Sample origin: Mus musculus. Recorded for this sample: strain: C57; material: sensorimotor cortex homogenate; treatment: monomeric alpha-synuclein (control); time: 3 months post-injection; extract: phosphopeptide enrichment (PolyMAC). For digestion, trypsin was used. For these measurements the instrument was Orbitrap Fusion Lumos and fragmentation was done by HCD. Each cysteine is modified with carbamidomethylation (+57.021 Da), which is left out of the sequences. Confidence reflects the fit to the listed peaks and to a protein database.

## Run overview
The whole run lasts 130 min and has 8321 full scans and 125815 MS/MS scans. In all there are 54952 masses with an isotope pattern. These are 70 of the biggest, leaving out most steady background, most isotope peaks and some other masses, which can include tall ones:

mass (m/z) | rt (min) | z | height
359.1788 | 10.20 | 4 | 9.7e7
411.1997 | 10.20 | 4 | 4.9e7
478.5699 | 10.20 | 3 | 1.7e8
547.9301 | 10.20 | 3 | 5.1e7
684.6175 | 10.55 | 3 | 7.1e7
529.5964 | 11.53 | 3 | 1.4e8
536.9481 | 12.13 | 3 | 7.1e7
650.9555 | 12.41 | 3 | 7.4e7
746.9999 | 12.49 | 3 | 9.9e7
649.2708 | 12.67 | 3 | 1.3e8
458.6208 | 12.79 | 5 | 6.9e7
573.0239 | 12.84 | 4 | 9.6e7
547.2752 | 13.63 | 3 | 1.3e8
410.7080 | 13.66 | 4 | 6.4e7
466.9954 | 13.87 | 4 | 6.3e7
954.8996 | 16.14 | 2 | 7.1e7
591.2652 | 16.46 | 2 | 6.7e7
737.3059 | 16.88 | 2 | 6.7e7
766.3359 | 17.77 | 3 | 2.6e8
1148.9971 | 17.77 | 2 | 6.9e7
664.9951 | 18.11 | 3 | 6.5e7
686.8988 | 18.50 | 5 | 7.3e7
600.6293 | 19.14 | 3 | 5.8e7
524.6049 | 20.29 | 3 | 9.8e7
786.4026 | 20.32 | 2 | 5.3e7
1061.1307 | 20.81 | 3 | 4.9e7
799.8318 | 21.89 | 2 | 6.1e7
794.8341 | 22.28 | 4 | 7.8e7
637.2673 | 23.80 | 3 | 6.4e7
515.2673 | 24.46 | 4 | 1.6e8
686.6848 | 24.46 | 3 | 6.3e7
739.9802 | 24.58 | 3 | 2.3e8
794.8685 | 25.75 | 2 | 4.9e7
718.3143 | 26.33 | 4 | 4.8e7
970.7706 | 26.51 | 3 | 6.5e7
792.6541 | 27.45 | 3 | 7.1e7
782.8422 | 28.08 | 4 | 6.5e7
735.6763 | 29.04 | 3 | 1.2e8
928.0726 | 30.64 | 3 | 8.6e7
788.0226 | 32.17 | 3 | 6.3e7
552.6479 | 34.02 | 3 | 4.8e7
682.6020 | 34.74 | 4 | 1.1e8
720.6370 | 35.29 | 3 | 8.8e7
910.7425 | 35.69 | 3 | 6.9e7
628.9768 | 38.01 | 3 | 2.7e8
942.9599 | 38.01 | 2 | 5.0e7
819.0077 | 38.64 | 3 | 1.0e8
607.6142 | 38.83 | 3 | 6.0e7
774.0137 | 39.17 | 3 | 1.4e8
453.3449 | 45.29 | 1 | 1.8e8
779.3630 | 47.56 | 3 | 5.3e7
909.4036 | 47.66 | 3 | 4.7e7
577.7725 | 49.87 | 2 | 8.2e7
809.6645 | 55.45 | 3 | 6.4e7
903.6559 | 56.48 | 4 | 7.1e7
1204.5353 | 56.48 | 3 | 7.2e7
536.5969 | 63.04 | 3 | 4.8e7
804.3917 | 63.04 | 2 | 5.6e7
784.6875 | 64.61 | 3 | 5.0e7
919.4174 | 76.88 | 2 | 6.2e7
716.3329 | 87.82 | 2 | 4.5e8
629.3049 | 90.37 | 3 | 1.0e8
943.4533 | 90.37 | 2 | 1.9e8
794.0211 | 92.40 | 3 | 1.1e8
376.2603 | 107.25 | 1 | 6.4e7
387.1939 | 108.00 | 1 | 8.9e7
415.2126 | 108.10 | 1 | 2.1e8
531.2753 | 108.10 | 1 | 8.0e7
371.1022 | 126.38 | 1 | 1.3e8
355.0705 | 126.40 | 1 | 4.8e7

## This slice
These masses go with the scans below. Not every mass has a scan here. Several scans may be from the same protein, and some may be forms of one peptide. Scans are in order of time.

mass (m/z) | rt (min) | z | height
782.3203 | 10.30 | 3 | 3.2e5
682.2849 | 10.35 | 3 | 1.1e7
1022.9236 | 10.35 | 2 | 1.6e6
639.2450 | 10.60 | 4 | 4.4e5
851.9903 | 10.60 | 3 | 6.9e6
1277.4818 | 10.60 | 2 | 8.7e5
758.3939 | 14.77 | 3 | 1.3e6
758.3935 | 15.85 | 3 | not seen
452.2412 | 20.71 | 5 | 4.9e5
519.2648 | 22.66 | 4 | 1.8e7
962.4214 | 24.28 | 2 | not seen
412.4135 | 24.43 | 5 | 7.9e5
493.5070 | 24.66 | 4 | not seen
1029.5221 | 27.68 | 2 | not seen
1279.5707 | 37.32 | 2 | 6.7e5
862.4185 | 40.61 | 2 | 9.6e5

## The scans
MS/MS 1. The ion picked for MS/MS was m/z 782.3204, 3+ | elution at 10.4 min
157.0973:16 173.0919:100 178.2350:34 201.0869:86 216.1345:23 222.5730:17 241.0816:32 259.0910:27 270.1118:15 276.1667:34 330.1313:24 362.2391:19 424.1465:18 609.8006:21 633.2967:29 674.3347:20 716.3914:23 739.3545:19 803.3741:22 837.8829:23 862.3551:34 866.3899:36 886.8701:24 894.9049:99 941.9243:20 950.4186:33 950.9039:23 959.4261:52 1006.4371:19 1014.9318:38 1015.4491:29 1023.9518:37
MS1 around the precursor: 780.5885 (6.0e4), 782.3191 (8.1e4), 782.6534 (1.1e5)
Peak annotations: y3+ +SKK at 362.2391, y6+ +PQE at 716.3914, y11++ at 609.8006, y12++ +E at 674.3347, y14++ +EE at 803.3741, y15++ +S(+79.97) at 886.8701, b2+ +AE at 201.0869, b3+ +E at 330.1313, y15-H3PO4++ at 837.8829, y16-H3PO4++ at 866.3899, y17-H3PO4++ at 894.9049, y18-H3PO4++ at 959.4261, y19-H3PO4++ at 1023.9518, a2+ at 173.0919, internal SK at 216.1345, internal EE-H2O at 241.0816, internal EE at 259.0910
Best match: AEEEGGS(+79.97)EEEGSDRSPQESKK, 90% / AEEEGGSEEEGSDRS(+79.97)PQESKK, 5%

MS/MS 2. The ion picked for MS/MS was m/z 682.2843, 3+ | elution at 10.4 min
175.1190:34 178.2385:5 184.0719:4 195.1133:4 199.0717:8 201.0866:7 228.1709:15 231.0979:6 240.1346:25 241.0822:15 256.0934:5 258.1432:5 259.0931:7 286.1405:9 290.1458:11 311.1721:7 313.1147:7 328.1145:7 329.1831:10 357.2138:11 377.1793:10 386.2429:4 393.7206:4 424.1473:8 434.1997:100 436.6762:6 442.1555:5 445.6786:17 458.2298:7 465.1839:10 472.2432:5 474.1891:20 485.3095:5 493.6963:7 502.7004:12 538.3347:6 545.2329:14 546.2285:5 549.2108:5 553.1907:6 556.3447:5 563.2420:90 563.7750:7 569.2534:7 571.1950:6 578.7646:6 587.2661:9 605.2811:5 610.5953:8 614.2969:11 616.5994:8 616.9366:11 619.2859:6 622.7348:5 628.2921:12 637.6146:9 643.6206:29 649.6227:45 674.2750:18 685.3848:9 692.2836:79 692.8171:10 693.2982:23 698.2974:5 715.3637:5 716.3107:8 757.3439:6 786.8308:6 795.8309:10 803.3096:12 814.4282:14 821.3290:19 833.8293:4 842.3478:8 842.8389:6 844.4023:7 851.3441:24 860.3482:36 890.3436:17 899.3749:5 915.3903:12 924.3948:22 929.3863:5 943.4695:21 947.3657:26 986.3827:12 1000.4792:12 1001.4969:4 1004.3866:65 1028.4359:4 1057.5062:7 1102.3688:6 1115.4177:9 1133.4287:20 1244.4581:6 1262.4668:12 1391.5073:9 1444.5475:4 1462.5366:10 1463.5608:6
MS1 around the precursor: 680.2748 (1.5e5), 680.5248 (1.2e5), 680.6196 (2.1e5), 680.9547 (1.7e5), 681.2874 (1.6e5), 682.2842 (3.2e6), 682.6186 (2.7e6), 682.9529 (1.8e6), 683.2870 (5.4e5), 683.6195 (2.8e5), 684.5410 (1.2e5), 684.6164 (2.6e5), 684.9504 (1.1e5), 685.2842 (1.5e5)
Peak annotations: y1+ +R at 175.1190, y2+ +D at 290.1458, y3+ +S at 377.1793, y4+ +G at 434.1997, y5+ +E at 563.2420, y6+ +E at 692.2836, y7+ +E at 821.3290, y10+ +GGS(+79.97) at 1102.3688, b2+ +VK at 228.1709, b3+ +E at 357.2138, b4+ +K at 485.3095, b5+ +A at 556.3447, b6+ +E at 685.3848, b7+ +E at 814.4282, b8+ +E at 943.4695, b8++ at 472.2432, b10+ +GG at 1057.5062, y5-H2O+ at 545.2329, y6-H2O+ at 674.2750, y7-H2O+ at 803.3096, y8-H3PO4+ at 890.3436, y8-H3PO4++ at 445.6786, y9-H3PO4+ at 947.3657, y9-H3PO4++ at 474.1891, y10-H3PO4+ at 1004.3866, y10-H3PO4++ at 502.7004, y11-H3PO4+ at 1133.4287, y12-H3PO4+ at 1262.4668, y13-H3PO4+ at 1391.5073, y15-H3PO4++ at 795.8309, y16-H3PO4++ at 860.3482, y17-H3PO4++ at 924.3948, b5-H2O+ at 538.3347, b11-H3PO4++ at 563.7750, b12-H3PO4++ at 628.2921, b13-H3PO4++ at 692.8171, b14-H3PO4++ at 757.3439, precursor-H3PO4+++ at 649.6227, internal AE at 201.0866, internal EE-CO at 231.0979, internal KE-H2O at 240.1346, internal EE-H2O at 241.0822, internal KE at 258.1432, internal EE at 259.0931, internal EKA-H2O at 311.1721, internal EKA at 329.1831, internal KEK at 386.2429
Best match: VKEKAEEEGGS(+79.97)EEEGSDR, 99%

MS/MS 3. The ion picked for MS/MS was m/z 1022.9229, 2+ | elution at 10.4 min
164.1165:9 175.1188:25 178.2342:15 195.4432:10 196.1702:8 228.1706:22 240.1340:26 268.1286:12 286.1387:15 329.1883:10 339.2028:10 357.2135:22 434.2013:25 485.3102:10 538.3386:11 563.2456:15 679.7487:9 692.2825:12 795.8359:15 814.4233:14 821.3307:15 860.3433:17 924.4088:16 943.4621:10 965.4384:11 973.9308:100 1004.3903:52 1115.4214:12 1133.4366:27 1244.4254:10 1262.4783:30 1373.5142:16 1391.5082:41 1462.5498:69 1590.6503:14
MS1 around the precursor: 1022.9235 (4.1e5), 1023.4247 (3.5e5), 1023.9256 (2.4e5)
The same neutral mass as scan 2, in a different charge state and at about the same time. The peaks in common include scan 2's b4+, b7+, b8+, y1+, y4+, y5+, y6+ and y7+.
Peak annotations: y1+ +R at 175.1188, y4+ +GSD at 434.2013, y5+ +E at 563.2456, y6+ +E at 692.2825, y7+ +E at 821.3307, b2+ +VK at 228.1706, b3+ +E at 357.2135, b4+ +K at 485.3102, b7+ +AEE at 814.4233, b8+ +E at 943.4621, y10-H3PO4+ at 1004.3903, y11-H3PO4+ at 1133.4366, y12-H3PO4+ at 1262.4783, y13-H3PO4+ at 1391.5082, y14-H3PO4+ at 1462.5498, y15-H3PO4+ at 1590.6503, y15-H3PO4++ at 795.8359, y16-H3PO4++ at 860.3433, y17-H3PO4++ at 924.4088, b3-H2O+ at 339.2028, b5-H2O+ at 538.3386, precursor-H3PO4++ at 973.9308
Best match: VKEKAEEEGGS(+79.97)EEEGSDR, 99%

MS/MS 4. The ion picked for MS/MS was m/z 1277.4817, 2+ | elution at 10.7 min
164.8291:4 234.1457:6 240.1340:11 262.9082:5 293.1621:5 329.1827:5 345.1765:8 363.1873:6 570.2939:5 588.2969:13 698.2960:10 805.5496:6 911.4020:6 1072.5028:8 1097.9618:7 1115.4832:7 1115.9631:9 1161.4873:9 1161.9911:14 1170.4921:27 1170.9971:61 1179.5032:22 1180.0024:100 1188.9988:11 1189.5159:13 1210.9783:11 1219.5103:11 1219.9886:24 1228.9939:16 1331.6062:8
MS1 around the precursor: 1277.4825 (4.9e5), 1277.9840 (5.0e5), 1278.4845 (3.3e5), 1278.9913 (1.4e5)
Peak annotations: y2+ +SK at 234.1457, y3+ +E at 363.1873, y5+ +PQ at 588.2969, y7+ +RS(+79.97) at 911.4020, y10+ +GSD at 1170.4921, b3+ +EKA at 329.1827, y3-H2O+ at 345.1765, y5-H2O+ at 570.2939, y10-H3PO4+ at 1072.5028, b2-H2O+ at 240.1340, b6-H2O+ at 698.2960
Best match: EKAEEEGGS(+79.97)EEEGSDRS(+79.97)PQESK, 85%

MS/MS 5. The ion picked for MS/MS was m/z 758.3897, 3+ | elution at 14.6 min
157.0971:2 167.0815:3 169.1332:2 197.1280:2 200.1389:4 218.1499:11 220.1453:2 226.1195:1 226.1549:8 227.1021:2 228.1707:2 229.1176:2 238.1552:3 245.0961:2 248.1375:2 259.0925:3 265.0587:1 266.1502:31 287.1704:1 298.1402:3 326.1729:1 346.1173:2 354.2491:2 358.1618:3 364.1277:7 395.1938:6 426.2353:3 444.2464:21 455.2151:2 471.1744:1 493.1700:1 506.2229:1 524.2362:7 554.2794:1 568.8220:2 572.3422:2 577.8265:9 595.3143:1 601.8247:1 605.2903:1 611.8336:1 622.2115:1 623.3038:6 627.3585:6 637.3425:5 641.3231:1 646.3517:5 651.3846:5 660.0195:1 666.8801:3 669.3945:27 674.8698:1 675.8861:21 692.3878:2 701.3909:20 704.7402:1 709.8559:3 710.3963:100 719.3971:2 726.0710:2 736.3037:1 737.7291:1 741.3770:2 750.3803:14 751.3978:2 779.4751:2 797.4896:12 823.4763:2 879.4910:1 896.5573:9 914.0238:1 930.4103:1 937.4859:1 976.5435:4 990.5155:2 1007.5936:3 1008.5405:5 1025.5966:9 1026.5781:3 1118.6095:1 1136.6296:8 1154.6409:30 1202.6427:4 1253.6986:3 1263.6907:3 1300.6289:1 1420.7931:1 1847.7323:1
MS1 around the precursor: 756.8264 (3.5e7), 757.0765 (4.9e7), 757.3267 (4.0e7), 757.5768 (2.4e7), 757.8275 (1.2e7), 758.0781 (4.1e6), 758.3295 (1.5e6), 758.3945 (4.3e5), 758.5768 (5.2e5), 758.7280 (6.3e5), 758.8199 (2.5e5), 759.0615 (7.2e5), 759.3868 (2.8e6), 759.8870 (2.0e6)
Peak annotations: y2+ +AK at 218.1499, y4+ +PE at 444.2464, y5+ +K at 572.3422, y6+ +P at 669.3945, y7+ +K at 797.4896, y8+ +V at 896.5573, y9+ +E at 1025.5966, y10+ +E at 1154.6409, y10++ at 577.8265, y11+ +V at 1253.6986, y11++ at 627.3585, y12++ +P at 675.8861, b2+ +AK at 200.1389, b3+ +S at 287.1704, y4-H2O+ at 426.2353, y6-H2O+ at 651.3846, y7-H2O+ at 779.4751, y9-H2O+ at 1007.5936, y10-H2O+ at 1136.6296, y10-H2O++ at 568.8220, y12-H2O++ at 666.8801, y13-H3PO4++ at 710.3963, y13-H2O++ at 750.3803, internal PV-CO at 169.1332, internal PV at 197.1280, internal PK at 226.1549, internal PE at 227.1021, internal VK at 228.1707, internal VE at 229.1176, internal PM(+15.99) at 245.0961, internal EE at 259.0925, internal S(+79.97)P at 265.0587, internal PEA at 298.1402, internal PVE at 326.1729, internal S(+79.97)PV-H2O at 346.1173, internal KPK at 354.2491, internal VEE at 358.1618, internal S(+79.97)PV at 364.1277, internal PVEE at 455.2151, internal S(+79.97)PVE at 493.1700, internal PVEEV at 554.2794
Best match: AKSPM(+15.99)PKS(+79.97)PVEEVKPKPEAK, 80% / AKS(+79.97)PM(+15.99)PKSPVEEVKPKPEAK, 10%

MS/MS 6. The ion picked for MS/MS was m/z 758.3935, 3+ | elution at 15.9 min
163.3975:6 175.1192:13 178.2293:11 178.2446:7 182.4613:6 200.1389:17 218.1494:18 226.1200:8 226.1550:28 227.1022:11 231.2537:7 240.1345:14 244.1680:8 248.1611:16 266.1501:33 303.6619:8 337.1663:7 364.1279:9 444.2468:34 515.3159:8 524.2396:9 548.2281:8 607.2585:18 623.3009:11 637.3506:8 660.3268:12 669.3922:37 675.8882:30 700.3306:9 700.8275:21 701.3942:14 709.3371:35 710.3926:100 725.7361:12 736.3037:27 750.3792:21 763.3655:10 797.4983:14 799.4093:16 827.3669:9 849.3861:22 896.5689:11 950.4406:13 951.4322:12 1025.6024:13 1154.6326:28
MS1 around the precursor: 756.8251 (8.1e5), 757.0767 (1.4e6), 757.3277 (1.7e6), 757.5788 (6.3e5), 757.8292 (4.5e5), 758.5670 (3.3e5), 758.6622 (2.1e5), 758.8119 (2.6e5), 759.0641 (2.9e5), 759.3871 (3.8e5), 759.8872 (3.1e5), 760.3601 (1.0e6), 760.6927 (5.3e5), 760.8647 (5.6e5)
Peak annotations: y2+ +AK at 218.1494, y4+ +PE at 444.2468, y6+ +PK at 669.3922, y7+ +K at 797.4983, y8+ +V at 896.5689, y9+ +E at 1025.6024, y10+ +E at 1154.6326, y12++ +PV at 675.8882, b2+ +AK at 200.1389, y13-H3PO4++ at 710.3926, y13-H2O++ at 750.3792, precursor-H3PO4+++ at 725.7361, internal PK at 226.1550, internal PE at 227.1022, internal S(+79.97)PV at 364.1279
Best match: AKSPM(+15.99)PKS(+79.97)PVEEVKPKPEAK, 75% / AKS(+79.97)PM(+15.99)PKSPVEEVKPKPEAK, 25%

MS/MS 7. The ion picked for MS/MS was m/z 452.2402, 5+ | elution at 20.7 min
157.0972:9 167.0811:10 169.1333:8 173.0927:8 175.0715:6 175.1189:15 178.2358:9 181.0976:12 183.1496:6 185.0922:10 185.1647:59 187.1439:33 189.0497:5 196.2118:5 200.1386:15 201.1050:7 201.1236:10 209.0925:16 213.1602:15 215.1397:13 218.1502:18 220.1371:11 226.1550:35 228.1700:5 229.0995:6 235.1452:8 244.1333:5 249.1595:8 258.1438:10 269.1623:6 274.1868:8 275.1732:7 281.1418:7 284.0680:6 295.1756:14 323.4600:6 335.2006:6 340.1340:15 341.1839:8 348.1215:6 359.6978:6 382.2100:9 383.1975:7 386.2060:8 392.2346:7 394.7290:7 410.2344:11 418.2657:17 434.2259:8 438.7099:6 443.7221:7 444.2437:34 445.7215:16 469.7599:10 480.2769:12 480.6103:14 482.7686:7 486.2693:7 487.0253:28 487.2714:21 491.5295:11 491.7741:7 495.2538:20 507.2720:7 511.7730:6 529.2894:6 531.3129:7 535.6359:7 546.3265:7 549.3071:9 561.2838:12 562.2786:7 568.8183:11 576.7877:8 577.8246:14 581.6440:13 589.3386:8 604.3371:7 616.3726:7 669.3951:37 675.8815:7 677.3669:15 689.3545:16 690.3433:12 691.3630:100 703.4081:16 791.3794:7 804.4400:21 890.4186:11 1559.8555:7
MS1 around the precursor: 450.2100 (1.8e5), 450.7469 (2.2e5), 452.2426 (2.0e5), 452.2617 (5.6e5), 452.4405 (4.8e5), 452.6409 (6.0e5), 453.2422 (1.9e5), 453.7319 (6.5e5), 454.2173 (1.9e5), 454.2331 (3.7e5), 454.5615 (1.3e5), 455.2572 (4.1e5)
Peak annotations: y2+ +AK at 218.1502, y4+ +PE at 444.2437, y6+ +PK at 669.3951, y6++ at 335.2006, y10++ at 577.8246, y12++ +PV at 675.8815, b2+ +AK at 200.1386, y2-NH3+ at 201.1236, y10-H2O++ at 568.8183, b3-H3PO4+ at 269.1623
Best match: AKS(+79.97)PMPKSPVEEVKPKPEAK, 45% / AKSPMPKS(+79.97)PVEEVKPKPEAK, 45%

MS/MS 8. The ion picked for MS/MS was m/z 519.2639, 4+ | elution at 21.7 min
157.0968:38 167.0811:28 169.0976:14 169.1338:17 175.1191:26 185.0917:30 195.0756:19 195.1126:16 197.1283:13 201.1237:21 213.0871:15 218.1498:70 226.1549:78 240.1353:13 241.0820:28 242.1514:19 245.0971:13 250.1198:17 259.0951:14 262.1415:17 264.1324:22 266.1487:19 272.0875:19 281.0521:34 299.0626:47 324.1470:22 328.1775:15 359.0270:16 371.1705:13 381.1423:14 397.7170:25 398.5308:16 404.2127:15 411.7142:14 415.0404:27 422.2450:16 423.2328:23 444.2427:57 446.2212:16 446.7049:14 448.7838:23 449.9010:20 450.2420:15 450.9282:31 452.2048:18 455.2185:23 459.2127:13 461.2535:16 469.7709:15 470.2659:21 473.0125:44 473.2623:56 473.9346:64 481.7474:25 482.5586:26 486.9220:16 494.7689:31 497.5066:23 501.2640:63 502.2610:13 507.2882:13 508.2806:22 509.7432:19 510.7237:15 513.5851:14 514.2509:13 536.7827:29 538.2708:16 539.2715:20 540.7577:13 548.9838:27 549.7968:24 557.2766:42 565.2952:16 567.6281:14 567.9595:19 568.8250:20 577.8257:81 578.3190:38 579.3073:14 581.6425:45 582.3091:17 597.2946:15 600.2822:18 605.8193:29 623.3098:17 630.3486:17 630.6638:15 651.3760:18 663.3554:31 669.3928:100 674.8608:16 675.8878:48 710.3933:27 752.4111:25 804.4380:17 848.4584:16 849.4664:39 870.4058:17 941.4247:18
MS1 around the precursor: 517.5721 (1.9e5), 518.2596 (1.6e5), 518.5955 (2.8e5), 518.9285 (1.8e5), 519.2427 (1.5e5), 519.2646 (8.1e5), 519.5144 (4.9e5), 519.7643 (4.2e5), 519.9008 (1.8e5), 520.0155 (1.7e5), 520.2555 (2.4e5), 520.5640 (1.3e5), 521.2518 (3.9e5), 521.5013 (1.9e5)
Peak annotations: y2+ +AK at 218.1498, y4+ +PE at 444.2427, y6+ +PK at 669.3928, y8++ +VK at 448.7838, y10++ +EE at 577.8257, y12++ +PV at 675.8878, y12+++ at 450.9282, y15+++ +PKS(+79.97) at 581.6425, y16+++ +M(+15.99) at 630.6638, y17++++ +P at 497.5066, b2+ +SP at 185.0917, b5+ +M(+15.99)PK at 557.2766, y2-NH3+ at 201.1237, y6-H2O+ at 651.3760, y10-H2O++ at 568.8250, y13-H3PO4++ at 710.3933, b2-H2O+ at 167.0811, b5-H2O+ at 539.2715, b8-H3PO4++ at 411.7142, b10-H3PO4++ at 540.7577, a2+ at 157.0968, precursor-H3PO4++++ at 494.7689
Best match: SPM(+15.99)PKS(+79.97)PVEEVKPKPEAK, 90% / S(+79.97)PM(+15.99)PKSPVEEVKPKPEAK, 5%

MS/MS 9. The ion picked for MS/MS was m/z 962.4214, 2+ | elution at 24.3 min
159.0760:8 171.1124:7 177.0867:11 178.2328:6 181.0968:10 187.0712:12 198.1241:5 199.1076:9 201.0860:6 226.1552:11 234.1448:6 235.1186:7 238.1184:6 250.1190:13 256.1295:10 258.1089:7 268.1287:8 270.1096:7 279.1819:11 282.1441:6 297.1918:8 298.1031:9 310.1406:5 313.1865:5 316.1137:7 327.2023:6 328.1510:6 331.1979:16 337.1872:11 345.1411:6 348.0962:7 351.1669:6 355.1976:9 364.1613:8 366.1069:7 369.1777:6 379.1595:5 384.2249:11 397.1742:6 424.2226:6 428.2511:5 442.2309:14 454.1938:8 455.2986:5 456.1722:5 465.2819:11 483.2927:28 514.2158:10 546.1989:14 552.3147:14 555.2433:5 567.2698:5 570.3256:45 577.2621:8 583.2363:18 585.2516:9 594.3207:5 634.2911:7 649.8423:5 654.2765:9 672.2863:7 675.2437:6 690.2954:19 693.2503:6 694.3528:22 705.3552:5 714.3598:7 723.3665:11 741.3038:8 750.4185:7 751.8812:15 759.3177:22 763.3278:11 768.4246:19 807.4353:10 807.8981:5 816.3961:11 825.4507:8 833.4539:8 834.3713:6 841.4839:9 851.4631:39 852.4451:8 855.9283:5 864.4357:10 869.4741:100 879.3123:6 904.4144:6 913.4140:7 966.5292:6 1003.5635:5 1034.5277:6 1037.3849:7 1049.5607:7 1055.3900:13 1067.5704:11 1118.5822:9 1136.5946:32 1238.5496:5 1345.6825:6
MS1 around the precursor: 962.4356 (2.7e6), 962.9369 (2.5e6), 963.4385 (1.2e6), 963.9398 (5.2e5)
Peak annotations: y2+ +SK at 234.1448, y3+ +P at 331.1979, y6+ +PHE at 694.3528, y7+ +L at 807.4353, y9+ +PV at 1003.5635, y3-H2O+ at 313.1865, y4-H2O+ at 442.2309, y13-H3PO4+ at 1345.6825
Best match: ANS(+79.97)KS(+79.97)EGSPVLPHEPSK, 45% / ANS(+79.97)KSEGS(+79.97)PVLPHEPSK, 35% / ANSKS(+79.97)EGS(+79.97)PVLPHEPSK, 10%

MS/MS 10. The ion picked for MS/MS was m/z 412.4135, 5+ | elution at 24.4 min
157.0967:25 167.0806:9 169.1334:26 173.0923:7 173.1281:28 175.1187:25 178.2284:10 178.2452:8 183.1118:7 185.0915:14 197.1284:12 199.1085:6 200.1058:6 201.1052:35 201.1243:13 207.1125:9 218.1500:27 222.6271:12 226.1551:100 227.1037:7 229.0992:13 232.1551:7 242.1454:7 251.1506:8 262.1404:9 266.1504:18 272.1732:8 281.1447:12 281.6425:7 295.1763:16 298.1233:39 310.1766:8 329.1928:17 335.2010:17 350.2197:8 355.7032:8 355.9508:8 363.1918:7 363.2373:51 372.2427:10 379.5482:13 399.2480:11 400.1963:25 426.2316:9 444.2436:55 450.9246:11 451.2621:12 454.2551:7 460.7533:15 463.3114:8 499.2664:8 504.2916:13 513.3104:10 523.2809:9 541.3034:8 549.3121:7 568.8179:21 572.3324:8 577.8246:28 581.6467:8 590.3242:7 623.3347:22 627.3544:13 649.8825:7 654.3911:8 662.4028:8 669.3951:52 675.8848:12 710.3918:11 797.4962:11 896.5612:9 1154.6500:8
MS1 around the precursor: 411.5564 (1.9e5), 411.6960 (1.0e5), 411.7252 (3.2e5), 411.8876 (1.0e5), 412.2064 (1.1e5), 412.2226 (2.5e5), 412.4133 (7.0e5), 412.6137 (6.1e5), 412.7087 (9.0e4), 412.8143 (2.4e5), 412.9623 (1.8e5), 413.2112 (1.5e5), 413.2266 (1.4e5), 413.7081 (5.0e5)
Against scan 8, the neutral mass is about 16.00 Da lighter. Shared peaks include scan 8's b2+, y2+, y4+, y6+, y10++, y12++, y12+++ and y15+++.
Peak annotations: y2+ +AK at 218.1500, y4+ +PE at 444.2436, y4++ at 222.6271, y5+ +K at 572.3324, y6+ +P at 669.3951, y6++ at 335.2010, y7+ +K at 797.4962, y7++ at 399.2480, y8+ +V at 896.5612, y9++ +E at 513.3104, y10+ +E at 1154.6500, y10++ at 577.8246, y11++ +V at 627.3544, y12++ +P at 675.8848, y12+++ at 450.9246, y15+++ +PKS(+79.97) at 581.6467, b2+ +SP at 185.0915, y2-NH3+ at 201.1243, y4-H2O+ at 426.2316, y9-H2O++ at 504.2916, y10-H2O++ at 568.8179, y13-H3PO4++ at 710.3918, b2-H2O+ at 167.0806, b3-H2O+ at 298.1233, b5-H2O++ at 262.1404, a2+ at 157.0967, internal PV-CO at 169.1334, internal PV at 197.1284, internal PE-CO at 199.1085, internal PM-CO at 201.1052, internal PK at 226.1551, internal PE at 227.1037, internal PM at 229.0992, y12+++ iso1 at 451.2621
Best match: SPMPKS(+79.97)PVEEVKPKPEAK, 65% / S(+79.97)PMPKSPVEEVKPKPEAK, 30%

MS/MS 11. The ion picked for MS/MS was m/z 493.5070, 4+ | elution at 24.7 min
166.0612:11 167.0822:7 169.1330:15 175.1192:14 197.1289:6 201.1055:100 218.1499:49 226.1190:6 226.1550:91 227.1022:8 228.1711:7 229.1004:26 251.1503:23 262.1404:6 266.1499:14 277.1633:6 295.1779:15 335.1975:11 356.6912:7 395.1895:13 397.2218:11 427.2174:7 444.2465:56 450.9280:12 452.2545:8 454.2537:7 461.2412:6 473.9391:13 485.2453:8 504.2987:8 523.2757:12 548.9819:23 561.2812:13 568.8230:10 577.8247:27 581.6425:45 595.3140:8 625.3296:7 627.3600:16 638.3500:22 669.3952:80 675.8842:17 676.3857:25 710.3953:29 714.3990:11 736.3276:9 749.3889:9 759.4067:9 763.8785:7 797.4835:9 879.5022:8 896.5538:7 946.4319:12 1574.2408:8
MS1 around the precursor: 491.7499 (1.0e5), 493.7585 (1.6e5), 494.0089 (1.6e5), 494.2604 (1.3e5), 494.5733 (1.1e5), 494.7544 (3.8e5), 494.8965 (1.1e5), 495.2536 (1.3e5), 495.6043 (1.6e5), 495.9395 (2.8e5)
Compared with scan 8, the neutral mass is about 103.03 Da lighter. Shared peaks include scan 8's y2+, y4+, y6+, y10++, y12++, y12+++ and y15+++. Moved by the same mass: that scan's b5+ to 454.2537 (b4+ here).
Peak annotations: y2+ +AK at 218.1499, y4+ +PE at 444.2465, y6+ +PK at 669.3952, y6++ at 335.1975, y7+ +K at 797.4835, y8+ +V at 896.5538, y10++ +EE at 577.8247, y11++ +V at 627.3600, y12++ +P at 675.8842, y12+++ at 450.9280, y15+++ +PKS(+79.97) at 581.6425, y16+++ +M at 625.3296, b2+ +PM at 229.1004, b4+ +PK at 454.2537, y4-NH3+ at 427.2174, y9-H2O++ at 504.2987, y10-H2O++ at 568.8230, y13-H3PO4++ at 710.3953, b5-H3PO4+ at 523.2757, b5-H3PO4++ at 262.1404, a2+ at 201.1055, internal PV-CO at 169.1330, internal PV at 197.1289, internal PK at 226.1550, internal PE at 227.1022, internal VK at 228.1711, internal PKPE at 452.2545, y12++ iso1 at 676.3857
Best match: PMPKS(+79.97)PVEEVKPKPEAK, 99%

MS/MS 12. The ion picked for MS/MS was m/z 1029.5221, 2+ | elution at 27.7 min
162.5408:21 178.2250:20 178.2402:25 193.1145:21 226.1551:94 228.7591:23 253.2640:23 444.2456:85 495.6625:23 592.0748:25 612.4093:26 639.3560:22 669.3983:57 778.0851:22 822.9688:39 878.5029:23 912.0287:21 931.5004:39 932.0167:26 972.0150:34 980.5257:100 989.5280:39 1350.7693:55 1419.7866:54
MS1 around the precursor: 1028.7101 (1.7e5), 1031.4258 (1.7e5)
Peak annotations: y4+ at 444.2456, y6+ +PK at 669.3983, y12+ at 1350.7693, y13-H3PO4+ at 1419.7866, y15-H3PO4++ at 822.9688, precursor-H3PO4++ at 980.5257, internal PK at 226.1551
Best match: SPMPKS(+79.97)PVEEVKPKPEAK, 85%

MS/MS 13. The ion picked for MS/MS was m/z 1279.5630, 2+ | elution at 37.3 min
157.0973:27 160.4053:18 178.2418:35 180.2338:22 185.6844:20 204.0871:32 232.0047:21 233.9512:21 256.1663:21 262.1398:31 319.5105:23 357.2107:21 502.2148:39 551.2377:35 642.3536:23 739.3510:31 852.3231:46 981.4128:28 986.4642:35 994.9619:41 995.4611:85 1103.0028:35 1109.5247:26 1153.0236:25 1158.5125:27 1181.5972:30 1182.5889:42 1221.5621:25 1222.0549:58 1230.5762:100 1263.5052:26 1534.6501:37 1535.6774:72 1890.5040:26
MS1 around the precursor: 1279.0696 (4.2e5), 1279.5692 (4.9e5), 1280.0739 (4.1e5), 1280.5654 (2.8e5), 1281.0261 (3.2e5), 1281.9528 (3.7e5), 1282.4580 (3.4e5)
Peak annotations: y2+ +DK at 262.1398, y5+ +SSD at 551.2377, y8+ +GED at 852.3231, b2+ +GV at 157.0973, b3+ +V at 256.1663, b4+ +T at 357.2107, b7+ +N(+0.98)GL at 642.3536
Best match: GVVTN(+0.98)GLDVS(+79.97)PAEEKKGEDSSDDK at M+1, 80%

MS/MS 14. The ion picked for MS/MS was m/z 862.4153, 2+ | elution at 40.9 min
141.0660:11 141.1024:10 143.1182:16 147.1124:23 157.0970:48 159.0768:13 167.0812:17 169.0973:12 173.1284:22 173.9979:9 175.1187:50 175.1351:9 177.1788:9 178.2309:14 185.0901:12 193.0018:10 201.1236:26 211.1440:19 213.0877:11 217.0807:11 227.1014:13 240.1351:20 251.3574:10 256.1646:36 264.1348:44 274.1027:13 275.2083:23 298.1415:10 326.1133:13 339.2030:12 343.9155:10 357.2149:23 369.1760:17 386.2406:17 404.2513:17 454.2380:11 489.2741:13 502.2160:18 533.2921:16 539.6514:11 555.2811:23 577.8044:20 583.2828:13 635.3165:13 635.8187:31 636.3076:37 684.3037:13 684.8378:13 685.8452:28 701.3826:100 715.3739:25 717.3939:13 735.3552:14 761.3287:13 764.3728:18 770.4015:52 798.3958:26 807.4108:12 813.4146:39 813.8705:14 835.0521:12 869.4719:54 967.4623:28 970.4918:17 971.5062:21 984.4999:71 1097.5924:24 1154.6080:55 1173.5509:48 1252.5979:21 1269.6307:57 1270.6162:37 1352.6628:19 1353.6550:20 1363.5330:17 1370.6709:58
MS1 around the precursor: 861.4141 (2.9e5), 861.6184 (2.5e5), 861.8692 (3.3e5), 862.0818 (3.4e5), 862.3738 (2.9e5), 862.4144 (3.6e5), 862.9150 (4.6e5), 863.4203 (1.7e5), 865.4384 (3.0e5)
Peak annotations: y1+ +K at 147.1124, y2+ +K at 275.2083, y3+ +E at 404.2513, y4+ +E at 533.2921, y6+ +PA at 701.3826, y8+ +VS(+79.97) at 967.4623, y11+ +GLD at 1252.5979, y12++ +N(+0.98) at 684.3037, b2+ +GV at 157.0970, b3+ +V at 256.1646, b4+ +T at 357.2149, y3-H2O+ at 386.2406, y7-H3PO4+ at 770.4015, y8-H3PO4+ at 869.4719, y9-H3PO4+ at 984.4999, y10-H3PO4+ at 1097.5924, y11-H3PO4+ at 1154.6080, y11-H3PO4++ at 577.8044, y12-H3PO4+ at 1269.6307, y12-H3PO4++ at 635.3165, y13-H3PO4+ at 1370.6709, y13-H3PO4++ at 685.8452, b4-H2O+ at 339.2030, b5-H2O+ at 454.2380, precursor-H3PO4++ at 813.4146, internal PA-CO at 141.1024, internal PA at 169.0973, internal VT-CO at 173.1284, internal VT at 201.1236, internal TN(+0.98) at 217.0807, internal TN(+0.98)G at 274.1027, internal PAE at 298.1415, internal PAEEK at 555.2811
Best match: GVVTN(+0.98)GLDVS(+79.97)PAEEKK, 90%

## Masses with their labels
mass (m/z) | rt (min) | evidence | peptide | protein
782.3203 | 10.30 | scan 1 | AEEEGGS(+79.97)EEEGSDRSPQESKK (site uncertain) | Nefm
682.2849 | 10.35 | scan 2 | VKEKAEEEGGS(+79.97)EEEGSDR | Nefm
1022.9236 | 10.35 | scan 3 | VKEKAEEEGGS(+79.97)EEEGSDR | Nefm
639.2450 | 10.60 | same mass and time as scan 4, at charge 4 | EKAEEEGGS(+79.97)EEEGSDRS(+79.97)PQESK | Nefm
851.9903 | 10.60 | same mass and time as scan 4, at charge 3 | EKAEEEGGS(+79.97)EEEGSDRS(+79.97)PQESK | Nefm
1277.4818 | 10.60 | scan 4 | EKAEEEGGS(+79.97)EEEGSDRS(+79.97)PQESK | Nefm
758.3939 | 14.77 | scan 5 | AKSPM(+15.99)PKS(+79.97)PVEEVKPKPEAK (site uncertain) | Nefm
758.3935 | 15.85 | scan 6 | AKSPM(+15.99)PKS(+79.97)PVEEVKPKPEAK (site uncertain) | Nefm
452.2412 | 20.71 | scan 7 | AKS(+79.97)PMPKSPVEEVKPKPEAK (site uncertain) | Nefm
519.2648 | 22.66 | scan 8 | SPM(+15.99)PKS(+79.97)PVEEVKPKPEAK (site uncertain) | Nefm
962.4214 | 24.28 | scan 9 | ANS(+79.97)KS(+79.97)EGSPVLPHEPSK (site uncertain) | Tnik
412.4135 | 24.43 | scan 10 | SPMPKS(+79.97)PVEEVKPKPEAK (site uncertain) | Nefm
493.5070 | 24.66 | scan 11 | PMPKS(+79.97)PVEEVKPKPEAK | Nefm
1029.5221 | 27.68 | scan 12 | SPMPKS(+79.97)PVEEVKPKPEAK | Nefm
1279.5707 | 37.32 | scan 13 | GVVTN(+0.98)GLDVS(+79.97)PAEEKKGEDSSDDK at M+1 (uncertain) | Nefm, if the peptide is right
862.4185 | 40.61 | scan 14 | GVVTN(+0.98)GLDVS(+79.97)PAEEKK | Nefm

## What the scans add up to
- Scans 1, 2, 3, 4, 5, 6, 7, 8, 10, 11, 12 and 14: 7 peptides of Neurofilament medium polypeptide (Nefm, P08553). These scans cover residues 603-622, 705-729 and 760-775 of its 848 residues. Scan 13 may belong here too.